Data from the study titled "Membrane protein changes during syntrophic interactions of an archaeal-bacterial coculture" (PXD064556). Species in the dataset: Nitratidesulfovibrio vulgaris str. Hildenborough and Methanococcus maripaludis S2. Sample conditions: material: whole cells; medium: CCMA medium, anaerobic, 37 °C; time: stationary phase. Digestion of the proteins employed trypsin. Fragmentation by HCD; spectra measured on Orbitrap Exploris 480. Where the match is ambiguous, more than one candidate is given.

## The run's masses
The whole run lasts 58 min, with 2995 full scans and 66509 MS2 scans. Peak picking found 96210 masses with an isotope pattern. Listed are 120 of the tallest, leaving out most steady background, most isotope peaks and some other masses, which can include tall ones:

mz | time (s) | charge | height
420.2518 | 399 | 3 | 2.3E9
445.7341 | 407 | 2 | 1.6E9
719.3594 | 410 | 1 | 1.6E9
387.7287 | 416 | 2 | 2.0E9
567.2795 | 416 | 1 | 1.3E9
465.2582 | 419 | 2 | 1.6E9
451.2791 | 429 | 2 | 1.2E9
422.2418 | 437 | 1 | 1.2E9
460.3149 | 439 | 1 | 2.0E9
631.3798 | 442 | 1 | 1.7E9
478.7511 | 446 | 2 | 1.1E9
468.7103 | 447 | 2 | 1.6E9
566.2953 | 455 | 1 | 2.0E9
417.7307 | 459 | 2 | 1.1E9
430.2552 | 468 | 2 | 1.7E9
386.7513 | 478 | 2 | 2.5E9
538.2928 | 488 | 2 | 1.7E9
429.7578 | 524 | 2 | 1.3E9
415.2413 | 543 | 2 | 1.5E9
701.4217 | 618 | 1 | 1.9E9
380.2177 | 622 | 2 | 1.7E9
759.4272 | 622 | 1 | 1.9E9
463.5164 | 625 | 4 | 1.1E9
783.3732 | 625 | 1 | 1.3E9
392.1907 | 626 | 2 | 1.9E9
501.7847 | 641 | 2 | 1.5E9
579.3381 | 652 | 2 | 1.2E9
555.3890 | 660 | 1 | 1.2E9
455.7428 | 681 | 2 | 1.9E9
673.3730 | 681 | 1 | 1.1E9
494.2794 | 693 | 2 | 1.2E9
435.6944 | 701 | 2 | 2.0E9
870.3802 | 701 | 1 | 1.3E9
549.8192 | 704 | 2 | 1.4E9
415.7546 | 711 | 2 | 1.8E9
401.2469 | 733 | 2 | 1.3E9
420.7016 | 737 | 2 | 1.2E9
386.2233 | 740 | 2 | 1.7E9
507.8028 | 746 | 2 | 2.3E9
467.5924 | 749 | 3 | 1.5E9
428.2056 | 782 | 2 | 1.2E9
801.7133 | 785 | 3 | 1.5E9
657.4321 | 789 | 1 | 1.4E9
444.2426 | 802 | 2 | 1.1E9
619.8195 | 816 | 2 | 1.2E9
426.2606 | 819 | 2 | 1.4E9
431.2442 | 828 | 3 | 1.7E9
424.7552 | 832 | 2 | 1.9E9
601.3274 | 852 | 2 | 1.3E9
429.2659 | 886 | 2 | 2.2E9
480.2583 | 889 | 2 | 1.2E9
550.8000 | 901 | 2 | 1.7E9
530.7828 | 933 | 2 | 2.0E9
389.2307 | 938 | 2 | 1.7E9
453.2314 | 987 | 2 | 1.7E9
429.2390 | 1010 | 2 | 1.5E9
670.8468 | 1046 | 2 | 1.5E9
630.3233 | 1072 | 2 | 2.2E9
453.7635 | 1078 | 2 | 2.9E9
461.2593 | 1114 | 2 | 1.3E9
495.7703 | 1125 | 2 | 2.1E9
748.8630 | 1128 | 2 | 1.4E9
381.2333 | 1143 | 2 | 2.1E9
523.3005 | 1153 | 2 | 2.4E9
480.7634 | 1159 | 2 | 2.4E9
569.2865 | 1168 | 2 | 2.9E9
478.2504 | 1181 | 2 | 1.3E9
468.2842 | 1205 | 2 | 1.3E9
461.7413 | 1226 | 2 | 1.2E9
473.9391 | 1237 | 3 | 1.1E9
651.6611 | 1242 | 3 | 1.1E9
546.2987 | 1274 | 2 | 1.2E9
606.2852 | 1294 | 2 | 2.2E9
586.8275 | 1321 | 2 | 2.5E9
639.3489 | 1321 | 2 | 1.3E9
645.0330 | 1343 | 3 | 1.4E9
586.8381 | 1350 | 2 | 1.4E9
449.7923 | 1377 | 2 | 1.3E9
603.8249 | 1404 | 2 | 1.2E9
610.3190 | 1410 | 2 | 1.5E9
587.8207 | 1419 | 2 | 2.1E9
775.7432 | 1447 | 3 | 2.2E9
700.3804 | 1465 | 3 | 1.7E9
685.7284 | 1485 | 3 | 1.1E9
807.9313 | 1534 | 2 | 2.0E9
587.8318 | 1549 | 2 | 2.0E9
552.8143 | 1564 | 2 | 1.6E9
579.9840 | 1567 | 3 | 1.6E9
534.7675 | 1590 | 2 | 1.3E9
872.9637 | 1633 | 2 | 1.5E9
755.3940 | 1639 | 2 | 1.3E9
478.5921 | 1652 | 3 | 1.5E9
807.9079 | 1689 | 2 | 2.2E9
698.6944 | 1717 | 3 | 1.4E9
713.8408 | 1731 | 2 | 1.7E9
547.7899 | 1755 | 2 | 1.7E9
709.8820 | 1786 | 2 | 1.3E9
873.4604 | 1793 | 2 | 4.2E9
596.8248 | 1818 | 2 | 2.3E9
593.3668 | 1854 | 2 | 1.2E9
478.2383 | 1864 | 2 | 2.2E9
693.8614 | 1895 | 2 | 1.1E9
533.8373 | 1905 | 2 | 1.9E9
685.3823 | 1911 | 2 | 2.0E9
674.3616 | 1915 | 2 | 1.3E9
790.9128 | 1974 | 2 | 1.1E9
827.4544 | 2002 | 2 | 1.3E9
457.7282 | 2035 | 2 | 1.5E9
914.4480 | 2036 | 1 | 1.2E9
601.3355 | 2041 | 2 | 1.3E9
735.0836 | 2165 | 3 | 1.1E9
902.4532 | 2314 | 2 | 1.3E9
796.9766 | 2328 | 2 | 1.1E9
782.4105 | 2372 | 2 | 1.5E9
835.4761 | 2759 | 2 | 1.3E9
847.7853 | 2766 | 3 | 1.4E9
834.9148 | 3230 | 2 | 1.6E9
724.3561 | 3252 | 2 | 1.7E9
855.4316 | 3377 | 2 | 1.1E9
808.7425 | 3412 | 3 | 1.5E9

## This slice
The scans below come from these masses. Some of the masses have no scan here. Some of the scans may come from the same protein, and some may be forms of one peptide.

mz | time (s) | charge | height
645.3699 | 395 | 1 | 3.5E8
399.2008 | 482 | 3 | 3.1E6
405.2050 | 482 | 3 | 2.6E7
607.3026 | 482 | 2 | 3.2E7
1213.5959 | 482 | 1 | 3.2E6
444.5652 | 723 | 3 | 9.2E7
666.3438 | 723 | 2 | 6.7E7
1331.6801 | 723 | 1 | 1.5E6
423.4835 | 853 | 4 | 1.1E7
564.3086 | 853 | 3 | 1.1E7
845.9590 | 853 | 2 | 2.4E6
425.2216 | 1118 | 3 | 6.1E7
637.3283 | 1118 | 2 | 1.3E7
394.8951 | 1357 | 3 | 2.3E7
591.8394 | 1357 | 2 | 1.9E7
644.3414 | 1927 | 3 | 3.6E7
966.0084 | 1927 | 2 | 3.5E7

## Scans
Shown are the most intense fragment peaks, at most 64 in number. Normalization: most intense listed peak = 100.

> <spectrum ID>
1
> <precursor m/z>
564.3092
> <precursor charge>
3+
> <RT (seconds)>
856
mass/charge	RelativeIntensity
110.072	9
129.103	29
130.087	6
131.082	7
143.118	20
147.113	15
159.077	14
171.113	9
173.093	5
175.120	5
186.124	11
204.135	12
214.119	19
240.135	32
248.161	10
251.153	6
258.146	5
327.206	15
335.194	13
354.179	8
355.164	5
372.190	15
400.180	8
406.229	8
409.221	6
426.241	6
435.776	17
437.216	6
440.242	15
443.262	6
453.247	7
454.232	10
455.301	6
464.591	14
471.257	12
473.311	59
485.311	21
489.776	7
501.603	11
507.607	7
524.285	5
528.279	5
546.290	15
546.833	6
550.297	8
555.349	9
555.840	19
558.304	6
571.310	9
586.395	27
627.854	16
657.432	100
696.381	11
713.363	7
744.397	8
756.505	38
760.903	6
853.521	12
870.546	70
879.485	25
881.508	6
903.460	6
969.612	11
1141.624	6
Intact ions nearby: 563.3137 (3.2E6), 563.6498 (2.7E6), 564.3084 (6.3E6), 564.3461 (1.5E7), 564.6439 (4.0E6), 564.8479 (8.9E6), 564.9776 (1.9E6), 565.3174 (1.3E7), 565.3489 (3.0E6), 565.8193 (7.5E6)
Hits:
* GIEHLYVPVRHGEGK: 99%
Matched peaks:
ion	m/z
immonium H	110.072
y1-H2O	129.103
y1-NH3	130.087
a2	143.118
y1	147.113
b2	171.113
y2-H2O	186.124
y2	204.135
y4-H2O	372.190
a4	409.221
b4	437.216
y8 2+	440.242
y12 3+	464.591
y9 2+	489.776
y13 3+	507.607
b5	550.297
precursor-H2O 3+	558.304
y10 2+	571.310
y11 2+	627.854
y12 2+	696.381
b6	713.363
b13 2+	744.397
y13 2+	760.903
y8	879.485
y10	1141.624
Likely also present: GTVNVALPTKK, 2+, precursor 564.34. Ions: b2 159.077, b3 258.146, b5 471.257, y4 473.311, y5 586.395, y6 657.432, y7 756.505, y8 870.546, y9 969.612

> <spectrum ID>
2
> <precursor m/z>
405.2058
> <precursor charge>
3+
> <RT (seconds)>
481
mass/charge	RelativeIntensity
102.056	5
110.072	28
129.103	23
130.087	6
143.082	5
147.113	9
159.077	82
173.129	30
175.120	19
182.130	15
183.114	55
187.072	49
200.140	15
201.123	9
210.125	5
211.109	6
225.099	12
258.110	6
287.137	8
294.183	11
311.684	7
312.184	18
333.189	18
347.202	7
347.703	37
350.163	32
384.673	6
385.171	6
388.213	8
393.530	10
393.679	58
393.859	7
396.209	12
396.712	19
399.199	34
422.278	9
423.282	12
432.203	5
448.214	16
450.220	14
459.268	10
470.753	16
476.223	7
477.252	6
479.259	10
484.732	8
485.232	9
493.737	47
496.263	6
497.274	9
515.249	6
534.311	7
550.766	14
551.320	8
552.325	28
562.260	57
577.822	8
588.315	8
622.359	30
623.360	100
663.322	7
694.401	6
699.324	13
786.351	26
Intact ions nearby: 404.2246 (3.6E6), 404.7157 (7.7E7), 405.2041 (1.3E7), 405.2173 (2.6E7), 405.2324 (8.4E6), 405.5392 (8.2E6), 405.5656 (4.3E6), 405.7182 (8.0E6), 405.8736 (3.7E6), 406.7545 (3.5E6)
Hits:
* QVSLSHNDSAR: 99%
Matched peaks:
ion	m/z
immonium H	110.072
y1	175.120
a2	200.140
b2-H2O	210.125
b2-NH3	211.109
y3	333.189
y6 2+	350.163
y7-H2O 2+	384.673
y7 2+	393.679
precursor-H2O 3+	399.199
b8-H2O 2+	432.203
y4	448.214
y8 2+	450.220
b9 2+	484.732
b9 2+ 13C	485.232
y9 2+	493.737
b5-H2O	497.274
y5	562.260
y6	699.324
y7	786.351
Likely also present: DAAEKFK, 2+, precursor 404.72. Ions: y1 147.113, b2 187.072, b3 258.110, y2 294.183, y3 422.278, b5 515.249, y4 551.320, y5 622.359

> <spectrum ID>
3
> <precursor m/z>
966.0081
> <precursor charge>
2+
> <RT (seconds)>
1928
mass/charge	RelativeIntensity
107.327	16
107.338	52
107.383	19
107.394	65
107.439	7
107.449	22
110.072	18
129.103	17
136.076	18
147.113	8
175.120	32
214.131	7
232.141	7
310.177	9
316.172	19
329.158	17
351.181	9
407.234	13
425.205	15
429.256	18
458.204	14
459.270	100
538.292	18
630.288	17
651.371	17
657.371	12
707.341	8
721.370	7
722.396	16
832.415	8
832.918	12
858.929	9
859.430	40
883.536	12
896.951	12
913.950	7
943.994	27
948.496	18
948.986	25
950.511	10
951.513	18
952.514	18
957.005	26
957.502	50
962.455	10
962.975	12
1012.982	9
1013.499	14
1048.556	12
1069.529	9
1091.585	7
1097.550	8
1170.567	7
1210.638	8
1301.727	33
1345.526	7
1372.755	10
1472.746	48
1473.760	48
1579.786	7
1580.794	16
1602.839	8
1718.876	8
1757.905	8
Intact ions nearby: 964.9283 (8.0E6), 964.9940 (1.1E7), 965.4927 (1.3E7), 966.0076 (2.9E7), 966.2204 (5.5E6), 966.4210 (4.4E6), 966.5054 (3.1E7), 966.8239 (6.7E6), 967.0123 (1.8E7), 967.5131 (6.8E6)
Hits:
* GRDETAPLGTVIFDNAVR: 99%
Matched peaks:
ion	m/z
y1	175.120
b2	214.131
b3	329.158
b4	458.204
y4	459.270
b6	630.288
y12 2+	651.371
y6	721.370
y16 2+	859.430
precursor-H2O 2+	957.005
precursor-NH3 2+	957.502
y10	1091.585
b11	1097.550
b12	1210.638
y12	1301.727
y13	1372.755
b14	1472.746
b14 13C	1473.760
y15	1602.839

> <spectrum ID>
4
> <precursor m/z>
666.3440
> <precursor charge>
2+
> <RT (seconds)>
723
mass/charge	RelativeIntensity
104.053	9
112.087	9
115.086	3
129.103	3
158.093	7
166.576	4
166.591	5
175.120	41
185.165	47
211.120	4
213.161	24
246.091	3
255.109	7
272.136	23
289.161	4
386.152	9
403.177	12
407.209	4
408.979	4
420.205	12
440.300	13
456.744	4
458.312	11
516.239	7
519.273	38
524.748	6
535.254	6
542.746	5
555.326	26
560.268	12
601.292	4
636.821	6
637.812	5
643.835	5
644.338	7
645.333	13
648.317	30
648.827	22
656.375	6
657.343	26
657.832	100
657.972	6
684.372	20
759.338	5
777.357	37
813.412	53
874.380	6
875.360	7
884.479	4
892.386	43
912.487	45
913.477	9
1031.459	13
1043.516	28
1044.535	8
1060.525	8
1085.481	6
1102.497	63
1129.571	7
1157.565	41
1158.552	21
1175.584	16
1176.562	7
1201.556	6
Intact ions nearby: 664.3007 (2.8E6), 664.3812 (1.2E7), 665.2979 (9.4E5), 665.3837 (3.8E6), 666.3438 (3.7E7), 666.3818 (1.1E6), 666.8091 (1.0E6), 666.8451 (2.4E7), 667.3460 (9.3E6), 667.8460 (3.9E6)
Hits:
* LVARDEEVMNR: 99%
Matched peaks:
ion	m/z
immonium M	104.053
immonium R-NH3	112.087
y1-NH3	158.093
y1	175.120
a2	185.165
b2	213.161
internal-MN	246.091
y2-NH3	272.136
y2	289.161
y3-NH3	403.177
b7 2+	407.209
y3	420.205
b4	440.300
b8 2+	456.744
y8-NH3 2+	516.239
y4	519.273
y8 2+	524.748
b5	555.326
y9 2+	560.268
y10-NH3 2+	601.292
y5	648.317
a6	656.375
precursor-H2O 2+	657.343
precursor-NH3 2+	657.832
b6	684.372
y6	777.357
b7	813.412
y7-H2O	874.380
y7-NH3	875.360
y7	892.386
b8	912.487
y8-NH3	1031.459
b9	1043.516
y9-NH3	1102.497
a10	1129.571
b10	1157.565
y10-NH3	1201.556

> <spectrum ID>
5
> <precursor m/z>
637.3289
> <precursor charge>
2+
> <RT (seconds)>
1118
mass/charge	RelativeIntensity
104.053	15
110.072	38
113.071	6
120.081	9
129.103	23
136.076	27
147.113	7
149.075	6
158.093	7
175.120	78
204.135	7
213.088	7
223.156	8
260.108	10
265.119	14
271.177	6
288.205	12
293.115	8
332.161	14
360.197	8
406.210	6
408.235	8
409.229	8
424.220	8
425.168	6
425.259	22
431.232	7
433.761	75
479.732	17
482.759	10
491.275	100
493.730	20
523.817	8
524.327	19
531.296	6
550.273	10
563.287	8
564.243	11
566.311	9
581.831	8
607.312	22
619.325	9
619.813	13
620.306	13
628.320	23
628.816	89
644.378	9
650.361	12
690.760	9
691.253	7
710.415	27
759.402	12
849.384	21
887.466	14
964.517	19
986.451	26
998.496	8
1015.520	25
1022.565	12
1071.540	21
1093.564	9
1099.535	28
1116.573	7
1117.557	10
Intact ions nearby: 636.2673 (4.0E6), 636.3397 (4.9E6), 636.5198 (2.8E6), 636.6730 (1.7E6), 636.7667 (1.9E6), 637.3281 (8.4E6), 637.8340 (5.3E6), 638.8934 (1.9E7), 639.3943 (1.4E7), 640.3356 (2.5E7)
Hits:
* YEDRWVHLR: 99%
Matched peaks:
ion	m/z
immonium H	110.072
immonium Y	136.076
y1-NH3	158.093
y1	175.120
a2	265.119
y2-NH3	271.177
y2	288.205
b2	293.115
y3-NH3	408.235
y3	425.259
y6 2+	433.761
y7-NH3 2+	482.759
y7 2+	491.275
b7 2+	493.730
y4	524.327
b8 2+	550.273
b4	564.243
precursor-H2O 2+	628.320
precursor-NH3 2+	628.816
y5	710.415
b6	849.384
y7-NH3	964.517
b7	986.451
a8	1071.540
y8-NH3	1093.564
b8	1099.535

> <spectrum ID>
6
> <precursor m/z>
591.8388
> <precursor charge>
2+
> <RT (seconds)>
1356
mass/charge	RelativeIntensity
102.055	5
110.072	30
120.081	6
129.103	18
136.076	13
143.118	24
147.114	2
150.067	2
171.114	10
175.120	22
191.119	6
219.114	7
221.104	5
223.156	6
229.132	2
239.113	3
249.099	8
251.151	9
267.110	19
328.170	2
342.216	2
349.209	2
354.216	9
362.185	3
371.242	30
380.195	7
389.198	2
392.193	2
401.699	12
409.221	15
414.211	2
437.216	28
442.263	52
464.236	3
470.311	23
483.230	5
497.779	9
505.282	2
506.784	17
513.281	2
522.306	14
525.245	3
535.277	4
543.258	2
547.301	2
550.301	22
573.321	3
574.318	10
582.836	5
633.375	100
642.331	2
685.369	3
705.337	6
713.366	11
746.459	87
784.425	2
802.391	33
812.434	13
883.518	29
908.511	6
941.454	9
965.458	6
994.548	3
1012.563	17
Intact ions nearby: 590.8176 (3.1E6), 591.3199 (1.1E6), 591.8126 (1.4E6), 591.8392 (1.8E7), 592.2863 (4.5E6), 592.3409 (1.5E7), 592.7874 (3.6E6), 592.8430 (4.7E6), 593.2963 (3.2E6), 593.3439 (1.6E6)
Relative to scan 1, this peptide measures about 508.24 Da lighter. Recurring here: that scan's b2, b4, b5 and b6. Moved by the same mass, divided by the ion's charge: that scan's y8 to 371.242 (y3 here), y10 to 633.375 (y5 here), y12 2+ to 442.263 (y7 2+ here), y13 2+ to 506.784 (y8 2+ here).
Hits:
* GIEHLYVPVR: 99%
Matched peaks:
ion	m/z
immonium E	102.055
immonium H	110.072
immonium Y	136.076
a2	143.118
b2	171.114
y1	175.120
internal-HL-CO	223.156
internal-EH-CO	239.113
internal-EH-H2O	249.099
internal-HL	251.151
internal-EH	267.110
y3-NH3	354.216
internal-IEH-H2O	362.185
y3	371.242
internal-IEH	380.195
a4	409.221
b4	437.216
y7 2+	442.263
y4	470.311
y8-H2O 2+	497.779
y8 2+	506.784
internal-HLYV	513.281
a5	522.306
internal-EHLY	543.258
b5	550.301
precursor-H2O 2+	582.836
y5	633.375
a6	685.369
b6	713.366
y6	746.459
b7	812.434
y7	883.518
y8-H2O	994.548
y8	1012.563

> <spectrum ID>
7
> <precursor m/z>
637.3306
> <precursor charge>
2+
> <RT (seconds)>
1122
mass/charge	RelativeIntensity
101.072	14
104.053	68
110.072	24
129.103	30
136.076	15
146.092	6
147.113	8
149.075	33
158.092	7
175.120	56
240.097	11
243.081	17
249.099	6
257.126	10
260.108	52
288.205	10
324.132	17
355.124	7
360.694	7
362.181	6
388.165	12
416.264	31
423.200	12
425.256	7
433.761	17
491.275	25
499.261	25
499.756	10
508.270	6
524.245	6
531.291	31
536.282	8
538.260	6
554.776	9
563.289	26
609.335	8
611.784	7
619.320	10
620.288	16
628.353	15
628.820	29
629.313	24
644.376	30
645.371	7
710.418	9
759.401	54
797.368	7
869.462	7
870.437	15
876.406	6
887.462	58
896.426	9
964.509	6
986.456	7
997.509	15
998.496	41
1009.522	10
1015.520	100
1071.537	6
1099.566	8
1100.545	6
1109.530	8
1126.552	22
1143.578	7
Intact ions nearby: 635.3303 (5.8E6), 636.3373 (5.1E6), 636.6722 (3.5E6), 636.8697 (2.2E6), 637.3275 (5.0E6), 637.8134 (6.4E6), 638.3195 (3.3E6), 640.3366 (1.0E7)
Same precursor as scan 5 and at about the same time. Recurring here: scan 5's b7, y1, y2, y5, y6 2+ and y7 2+.
Hits:
* YEDRWVHLR: 99%
Matched peaks:
ion	m/z
immonium H	110.072
immonium Y	136.076
y1-NH3	158.092
y1	175.120
y2	288.205
y6 2+	433.761
y7 2+	491.275
precursor-NH3 2+	628.820
y5	710.418
y7-NH3	964.509
b7	986.456

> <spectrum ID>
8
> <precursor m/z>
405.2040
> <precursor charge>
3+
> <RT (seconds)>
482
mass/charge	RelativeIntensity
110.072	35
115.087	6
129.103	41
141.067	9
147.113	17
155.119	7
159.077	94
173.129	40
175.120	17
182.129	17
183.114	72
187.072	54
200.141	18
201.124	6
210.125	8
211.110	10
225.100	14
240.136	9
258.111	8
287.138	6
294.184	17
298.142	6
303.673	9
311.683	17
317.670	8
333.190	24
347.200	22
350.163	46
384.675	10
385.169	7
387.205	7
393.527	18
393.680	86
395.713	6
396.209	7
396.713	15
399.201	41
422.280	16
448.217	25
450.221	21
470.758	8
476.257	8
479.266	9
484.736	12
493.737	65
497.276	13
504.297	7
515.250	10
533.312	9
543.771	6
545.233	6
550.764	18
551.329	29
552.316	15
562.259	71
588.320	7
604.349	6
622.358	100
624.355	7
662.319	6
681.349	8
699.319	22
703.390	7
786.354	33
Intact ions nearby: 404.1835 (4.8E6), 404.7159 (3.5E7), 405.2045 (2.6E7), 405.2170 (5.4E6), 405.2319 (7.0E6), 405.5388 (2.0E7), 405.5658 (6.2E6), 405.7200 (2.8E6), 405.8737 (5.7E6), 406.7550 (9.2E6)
Same precursor as scan 2 and at about the same time. Shared peaks include that scan's y4, y5, y6, y6 2+, y7, y7 2+, y8 2+ and y9 2+.
Hits:
* QVSLSHNDSAR: 99%
Matched peaks:
ion	m/z
immonium H	110.072
internal-SA-H2O	141.067
internal-SA	159.077
internal-SL-CO	173.129
y1	175.120
internal-SL-H2O	183.114
a2	200.141
internal-SL	201.124
b2-H2O	210.125
b2-NH3	211.110
internal-SH	225.100
b3-NH3	298.142
b6-H2O 2+	317.670
y3	333.190
y6 2+	350.163
y7-H2O 2+	384.675
y7-NH3 2+	385.169
y7 2+	393.680
precursor-H2O 3+	399.201
y4	448.217
y8 2+	450.221
y9-H2O 2+	484.736
y9 2+	493.737
b5-H2O	497.276
y5-NH3	545.233
y5	562.259
y6	699.319
y7	786.354
Likely also present: DAAEKFK, 2+, precursor 404.72. Ions: y1 147.113, b2 187.072, b3 258.111, y2 294.184, y3 422.280, b5 515.250, y5 622.358, b6 662.319

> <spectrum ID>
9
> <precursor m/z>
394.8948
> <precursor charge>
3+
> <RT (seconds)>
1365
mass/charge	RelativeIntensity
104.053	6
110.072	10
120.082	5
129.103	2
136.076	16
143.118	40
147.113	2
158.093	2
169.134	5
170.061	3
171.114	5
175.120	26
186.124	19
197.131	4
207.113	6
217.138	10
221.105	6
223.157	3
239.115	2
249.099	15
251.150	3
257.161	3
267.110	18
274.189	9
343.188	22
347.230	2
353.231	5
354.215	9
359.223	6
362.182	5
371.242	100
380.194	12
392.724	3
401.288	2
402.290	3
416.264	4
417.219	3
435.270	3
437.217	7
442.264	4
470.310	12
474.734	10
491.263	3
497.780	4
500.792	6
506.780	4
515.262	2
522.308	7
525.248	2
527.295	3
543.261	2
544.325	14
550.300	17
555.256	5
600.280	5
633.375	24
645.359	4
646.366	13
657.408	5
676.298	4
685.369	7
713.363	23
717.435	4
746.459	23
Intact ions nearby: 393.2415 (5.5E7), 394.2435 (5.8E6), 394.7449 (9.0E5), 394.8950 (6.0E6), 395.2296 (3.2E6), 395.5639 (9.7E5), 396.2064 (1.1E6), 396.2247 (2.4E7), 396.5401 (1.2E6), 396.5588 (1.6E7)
Same neutral mass as scan 6, at another charge and at about the same time. Recurring here: that scan's b6, y1, y3, y4, y5, y6, y7 2+ and y8 2+.
Hits:
* GIEHLYVPVR: 99%
Matched peaks:
ion	m/z
immonium H	110.072
immonium Y	136.076
a2	143.118
y1-NH3	158.093
internal-VP-CO	169.134
b2	171.114
y1	175.120
y3 2+	186.124
internal-VP	197.131
internal-HL-CO	223.157
internal-EH-CO	239.115
internal-EH-H2O	249.099
internal-HL	251.150
y2-NH3	257.161
internal-EH	267.110
y2	274.189
y3-H2O	353.231
y3-NH3	354.215
internal-IEH-H2O	362.182
y3	371.242
internal-IEH	380.194
b4	437.217
y7 2+	442.264
y4	470.310
y8-H2O 2+	497.780
y8 2+	506.780
a5	522.308
internal-EHLY	543.261
b5	550.300
y5	633.375
a6	685.369
b6	713.363
y6	746.459

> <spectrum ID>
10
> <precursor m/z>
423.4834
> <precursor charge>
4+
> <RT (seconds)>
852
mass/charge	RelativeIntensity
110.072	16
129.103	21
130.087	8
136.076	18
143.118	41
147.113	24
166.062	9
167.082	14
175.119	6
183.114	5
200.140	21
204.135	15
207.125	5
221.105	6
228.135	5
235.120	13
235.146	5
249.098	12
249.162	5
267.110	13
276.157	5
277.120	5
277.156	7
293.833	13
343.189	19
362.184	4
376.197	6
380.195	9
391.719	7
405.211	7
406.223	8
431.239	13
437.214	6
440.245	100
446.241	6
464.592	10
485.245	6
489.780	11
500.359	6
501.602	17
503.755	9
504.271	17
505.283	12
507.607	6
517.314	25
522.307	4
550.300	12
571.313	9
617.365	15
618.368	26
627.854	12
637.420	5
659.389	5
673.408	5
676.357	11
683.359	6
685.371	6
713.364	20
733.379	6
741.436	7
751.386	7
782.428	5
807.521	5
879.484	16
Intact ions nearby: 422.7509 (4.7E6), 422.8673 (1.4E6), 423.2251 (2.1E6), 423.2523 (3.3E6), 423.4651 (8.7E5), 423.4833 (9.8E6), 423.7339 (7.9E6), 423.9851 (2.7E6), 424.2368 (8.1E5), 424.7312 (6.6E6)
The same neutral mass as scan 1, at another charge and at about the same time. Shared peaks include that scan's y2, y8, y8 2+, y9 2+, y10 2+, y11 2+, y12 3+ and y13 3+.
Hits:
* GIEHLYVPVRHGEGK: 99%
Matched peaks:
ion	m/z
immonium H	110.072
y1-H2O	129.103
y1-NH3	130.087
immonium Y	136.076
a2	143.118
y1	147.113
y2	204.135
internal-EH-H2O	249.098
internal-LY-CO	249.162
internal-EH	267.110
internal-LY	277.156
y8 3+	293.833
internal-IEH-H2O	362.184
internal-IEH	380.195
y7 2+	391.719
y8-H2O 2+	431.239
b4	437.214
y8 2+	440.245
b8-H2O 2+	446.241
y12 3+	464.592
y9 2+	489.780
y13 3+	507.607
a5	522.307
b5	550.300
y10 2+	571.313
y11 2+	627.854
internal-PVRHGE	676.357
y6	683.359
a6	685.371
b6	713.364
y7	782.428
y8	879.484

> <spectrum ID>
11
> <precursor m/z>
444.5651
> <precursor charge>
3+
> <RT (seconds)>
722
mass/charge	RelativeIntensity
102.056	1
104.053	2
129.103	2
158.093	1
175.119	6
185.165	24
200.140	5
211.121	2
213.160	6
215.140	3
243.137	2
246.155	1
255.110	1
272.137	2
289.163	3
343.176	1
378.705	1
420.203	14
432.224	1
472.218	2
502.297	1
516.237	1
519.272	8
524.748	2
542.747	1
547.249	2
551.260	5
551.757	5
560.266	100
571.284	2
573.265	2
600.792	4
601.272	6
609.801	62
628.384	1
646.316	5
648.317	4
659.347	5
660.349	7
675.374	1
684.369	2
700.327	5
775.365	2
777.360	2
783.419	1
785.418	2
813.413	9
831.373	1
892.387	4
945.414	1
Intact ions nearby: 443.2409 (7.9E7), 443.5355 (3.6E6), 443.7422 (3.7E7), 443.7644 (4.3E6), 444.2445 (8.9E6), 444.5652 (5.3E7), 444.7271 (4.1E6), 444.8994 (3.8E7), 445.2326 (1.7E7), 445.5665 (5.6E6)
The same neutral mass as scan 4, in a different charge state and at about the same time. Recurring here: that scan's y2, y3, y4, y5, y6, y7, y8 2+ and y9 2+.
Hits:
* LVARDEEVMNR: 99%
Matched peaks:
ion	m/z
immonium E	102.056
immonium M	104.053
y1-NH3	158.093
y1	175.119
a2	185.165
b2	213.160
y2-NH3	272.137
y2	289.163
internal-ARD	343.176
y3	420.203
internal-ARDE	472.218
y8-NH3 2+	516.237
y4	519.272
y8 2+	524.748
y9-H2O 2+	551.260
y9-NH3 2+	551.757
y9 2+	560.266
y10-H2O 2+	600.792
y10 2+	609.801
y5	648.317
b6	684.369
y6	777.360
a7	785.418
b7	813.413
y7	892.387

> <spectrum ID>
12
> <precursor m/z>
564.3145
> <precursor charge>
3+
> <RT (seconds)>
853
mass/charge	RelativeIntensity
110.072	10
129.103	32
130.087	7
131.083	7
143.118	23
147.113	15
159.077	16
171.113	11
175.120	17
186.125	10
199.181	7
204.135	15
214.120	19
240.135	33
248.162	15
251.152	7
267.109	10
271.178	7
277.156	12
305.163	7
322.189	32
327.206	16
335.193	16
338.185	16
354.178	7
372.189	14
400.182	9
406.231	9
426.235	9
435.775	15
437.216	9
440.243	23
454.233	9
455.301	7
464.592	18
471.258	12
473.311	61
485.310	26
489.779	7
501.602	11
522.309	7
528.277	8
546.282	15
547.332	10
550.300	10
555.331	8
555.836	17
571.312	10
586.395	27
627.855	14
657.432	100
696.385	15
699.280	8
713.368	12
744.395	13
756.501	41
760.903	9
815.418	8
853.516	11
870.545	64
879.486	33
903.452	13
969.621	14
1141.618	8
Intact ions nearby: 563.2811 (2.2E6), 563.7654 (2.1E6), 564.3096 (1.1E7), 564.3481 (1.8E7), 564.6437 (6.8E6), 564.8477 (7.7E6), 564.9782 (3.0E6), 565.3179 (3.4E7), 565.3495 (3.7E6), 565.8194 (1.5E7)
The same precursor as scan 1 and at about the same time. Shared peaks include scan 1's y8 2+, y9 2+, y10, y10 2+, y11 2+, y12 2+, y12 3+ and y13 2+.
Hits:
* GIEHLYVPVRHGEGK: 90%
Matched peaks:
ion	m/z
immonium H	110.072
y1-H2O	129.103
y1-NH3	130.087
a2	143.118
y1	147.113
b2	171.113
y2-H2O	186.125
y2	204.135
y4-H2O	372.189
b4	437.216
y8 2+	440.243
y12 3+	464.592
y9 2+	489.779
a5	522.309
b5	550.300
y10 2+	571.312
y11 2+	627.855
y12 2+	696.385
b6	713.368
b13 2+	744.395
y13 2+	760.903
y8	879.486
y10	1141.618
Likely also present: GTVNVALPTKK, 2+, precursor 564.34. Ions: b2 159.077, b5 471.258, y4 473.311, y5 586.395, y6 657.432, y7 756.501, y8 870.545

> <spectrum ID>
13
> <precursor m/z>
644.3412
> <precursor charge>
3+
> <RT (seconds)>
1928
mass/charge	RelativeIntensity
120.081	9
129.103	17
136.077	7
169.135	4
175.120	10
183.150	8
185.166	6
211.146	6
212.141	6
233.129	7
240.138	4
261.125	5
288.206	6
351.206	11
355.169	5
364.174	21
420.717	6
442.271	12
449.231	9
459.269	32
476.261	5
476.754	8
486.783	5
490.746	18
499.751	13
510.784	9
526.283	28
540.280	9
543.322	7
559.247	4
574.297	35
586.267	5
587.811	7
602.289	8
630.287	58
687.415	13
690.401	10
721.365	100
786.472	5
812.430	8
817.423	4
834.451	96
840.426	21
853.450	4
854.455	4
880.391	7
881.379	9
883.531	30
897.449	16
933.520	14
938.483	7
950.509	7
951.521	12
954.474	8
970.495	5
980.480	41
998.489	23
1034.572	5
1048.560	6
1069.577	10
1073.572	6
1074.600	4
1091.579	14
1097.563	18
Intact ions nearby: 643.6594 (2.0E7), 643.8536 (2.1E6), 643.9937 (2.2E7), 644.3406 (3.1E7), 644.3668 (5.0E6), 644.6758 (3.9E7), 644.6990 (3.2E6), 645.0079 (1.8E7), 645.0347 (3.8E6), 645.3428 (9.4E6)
The same neutral mass as scan 3, at another charge and at about the same time. Recurring here: scan 3's b6, b11, y1, y4 and y6.
Hits:
* GRDETAPLGTVIFDNAVR: 99%
Matched peaks:
ion	m/z
immonium F	120.081
y1	175.120
internal-PL-CO	183.150
internal-PL	211.146
b7-H2O 2+	355.169
b7 2+	364.174
b8 2+	420.717
b9 2+	449.231
y4	459.269
b10-H2O 2+	490.746
b10 2+	499.751
b11-H2O 2+	540.280
b5	559.247
y5	574.297
a6	602.289
b6	630.287
y6	721.365
a8	812.430
y7-NH3	817.423
y7	834.451
b8	840.426
b9	897.449
y8	933.520
a10	970.495
b10-H2O	980.480
b10	998.489
y9	1034.572
y10-H2O	1073.572
b11	1097.563

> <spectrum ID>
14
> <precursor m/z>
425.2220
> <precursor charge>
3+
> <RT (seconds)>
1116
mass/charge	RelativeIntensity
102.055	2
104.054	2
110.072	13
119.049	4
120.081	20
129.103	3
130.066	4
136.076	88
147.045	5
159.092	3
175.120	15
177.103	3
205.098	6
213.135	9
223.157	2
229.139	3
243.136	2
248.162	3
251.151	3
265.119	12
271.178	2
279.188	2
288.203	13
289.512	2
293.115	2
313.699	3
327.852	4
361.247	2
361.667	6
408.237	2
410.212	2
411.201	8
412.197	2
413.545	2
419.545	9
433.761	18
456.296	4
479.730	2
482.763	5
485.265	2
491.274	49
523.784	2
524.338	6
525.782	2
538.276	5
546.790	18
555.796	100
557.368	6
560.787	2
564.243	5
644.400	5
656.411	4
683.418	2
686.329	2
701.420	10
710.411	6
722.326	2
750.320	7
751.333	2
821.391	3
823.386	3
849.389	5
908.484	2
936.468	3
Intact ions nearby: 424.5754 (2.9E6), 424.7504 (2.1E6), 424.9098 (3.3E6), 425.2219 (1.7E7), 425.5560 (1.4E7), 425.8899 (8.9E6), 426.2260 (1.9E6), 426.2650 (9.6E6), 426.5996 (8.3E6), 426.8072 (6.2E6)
Same neutral mass as scan 5, in a different charge state and at about the same time. Recurring here: that scan's b2, b4, b6, y1, y2, y5, y6 2+ and y7 2+.
Hits:
* YEDRWVHLR: 99%
Matched peaks:
ion	m/z
immonium E	102.055
immonium H	110.072
immonium Y	136.076
immonium W	159.092
y1	175.120
y3 2+	213.135
internal-HL-CO	223.157
internal-HL	251.151
a2	265.119
y2-NH3	271.178
y2	288.203
y6 3+	289.512
b2	293.115
y7 3+	327.852
y3-NH3	408.237
precursor-NH3 3+	419.545
y6 2+	433.761
y7-NH3 2+	482.763
y7 2+	491.274
y8-H2O 2+	546.790
y8 2+	555.796
b4	564.243
y5	710.411
a5	722.326
b5	750.320
a6	821.391
b6	849.389

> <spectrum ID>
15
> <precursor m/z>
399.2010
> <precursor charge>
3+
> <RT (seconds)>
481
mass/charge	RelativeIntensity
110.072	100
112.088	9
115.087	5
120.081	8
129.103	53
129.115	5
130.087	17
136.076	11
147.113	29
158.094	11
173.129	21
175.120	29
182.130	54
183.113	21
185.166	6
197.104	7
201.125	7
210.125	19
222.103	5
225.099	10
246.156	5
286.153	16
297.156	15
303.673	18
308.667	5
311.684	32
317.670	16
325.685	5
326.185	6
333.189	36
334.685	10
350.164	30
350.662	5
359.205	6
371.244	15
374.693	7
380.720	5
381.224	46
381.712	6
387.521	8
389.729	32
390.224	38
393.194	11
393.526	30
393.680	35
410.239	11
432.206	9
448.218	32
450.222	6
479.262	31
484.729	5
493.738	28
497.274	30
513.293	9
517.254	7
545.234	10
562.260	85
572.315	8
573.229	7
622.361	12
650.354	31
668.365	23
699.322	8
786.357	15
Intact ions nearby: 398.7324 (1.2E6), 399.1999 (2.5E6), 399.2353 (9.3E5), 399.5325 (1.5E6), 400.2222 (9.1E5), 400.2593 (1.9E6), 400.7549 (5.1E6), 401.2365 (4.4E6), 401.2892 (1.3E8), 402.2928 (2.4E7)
Against scan 8, the neutral mass is about 18.01 Da lighter. Shared peaks include that scan's y3, y4, y5, y6, y6 2+, y7, y7 2+ and y8 2+. Moved by the same mass, divided by the ion's charge: that scan's y9 2+ to 484.729.
Hits:
* QVS(-h2o)LSHNDSAR: 75%
Matched peaks:
ion	m/z
immonium H	110.072
immonium R-NH3	112.088
immonium R	129.115
y1-NH3	158.094
internal-LS-CO	173.129
y1	175.120
internal-S(-h2o)L	183.113
internal-SH-CO	197.104
internal-LS	201.125
b2-H2O	210.125
internal-SH	225.099
y2	246.156
b3	297.156
b6-H2O 2+	308.667
b6 2+	317.670
y3	333.189
y6 2+	350.164
b7 2+	374.693
precursor-H2O 3+	393.194
precursor-NH3 3+	393.526
y7 2+	393.680
b4	410.239
b8 2+	432.206
y4	448.218
y8 2+	450.222
b5-H2O	479.262
y9 2+	484.729
b5	497.274
y5-NH3	545.234
y5	562.260
y6	699.322
y7	786.357

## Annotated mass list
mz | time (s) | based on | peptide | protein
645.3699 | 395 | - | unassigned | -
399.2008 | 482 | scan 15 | QVS(-h2o)LSHNDSAR (uncertain) | purQ, if the peptide is right
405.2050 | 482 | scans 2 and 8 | QVSLSHNDSAR | purQ
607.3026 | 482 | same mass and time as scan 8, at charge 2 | QVSLSHNDSAR | purQ
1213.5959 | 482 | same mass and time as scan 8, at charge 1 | QVSLSHNDSAR | purQ
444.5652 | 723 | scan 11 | LVARDEEVMNR | purQ
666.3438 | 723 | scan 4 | LVARDEEVMNR | purQ
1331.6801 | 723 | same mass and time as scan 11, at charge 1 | LVARDEEVMNR | purQ
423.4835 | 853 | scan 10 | GIEHLYVPVRHGEGK | purQ
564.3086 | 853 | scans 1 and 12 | GIEHLYVPVRHGEGK | purQ
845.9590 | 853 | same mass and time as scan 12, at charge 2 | GIEHLYVPVRHGEGK | purQ
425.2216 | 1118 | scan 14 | YEDRWVHLR | purQ
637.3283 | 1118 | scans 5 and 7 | YEDRWVHLR | purQ
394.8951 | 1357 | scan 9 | GIEHLYVPVR | purQ
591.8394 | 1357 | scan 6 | GIEHLYVPVR | purQ
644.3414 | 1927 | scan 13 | GRDETAPLGTVIFDNAVR | purQ
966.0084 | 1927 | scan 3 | GRDETAPLGTVIFDNAVR | purQ

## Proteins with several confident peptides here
- Scans 1, 2, 3, 4, 5, 6, 7, 8, 9, 10, 11, 12, 13 and 14: 6 peptides of Phosphoribosylformylglycinamidine synthase I (purQ, Q72BL3, Nitratidesulfovibrio vulgaris). These scans cover residues 127-146, 158-183 and 247-264 of its 269 residues. Scan 15 may belong here too.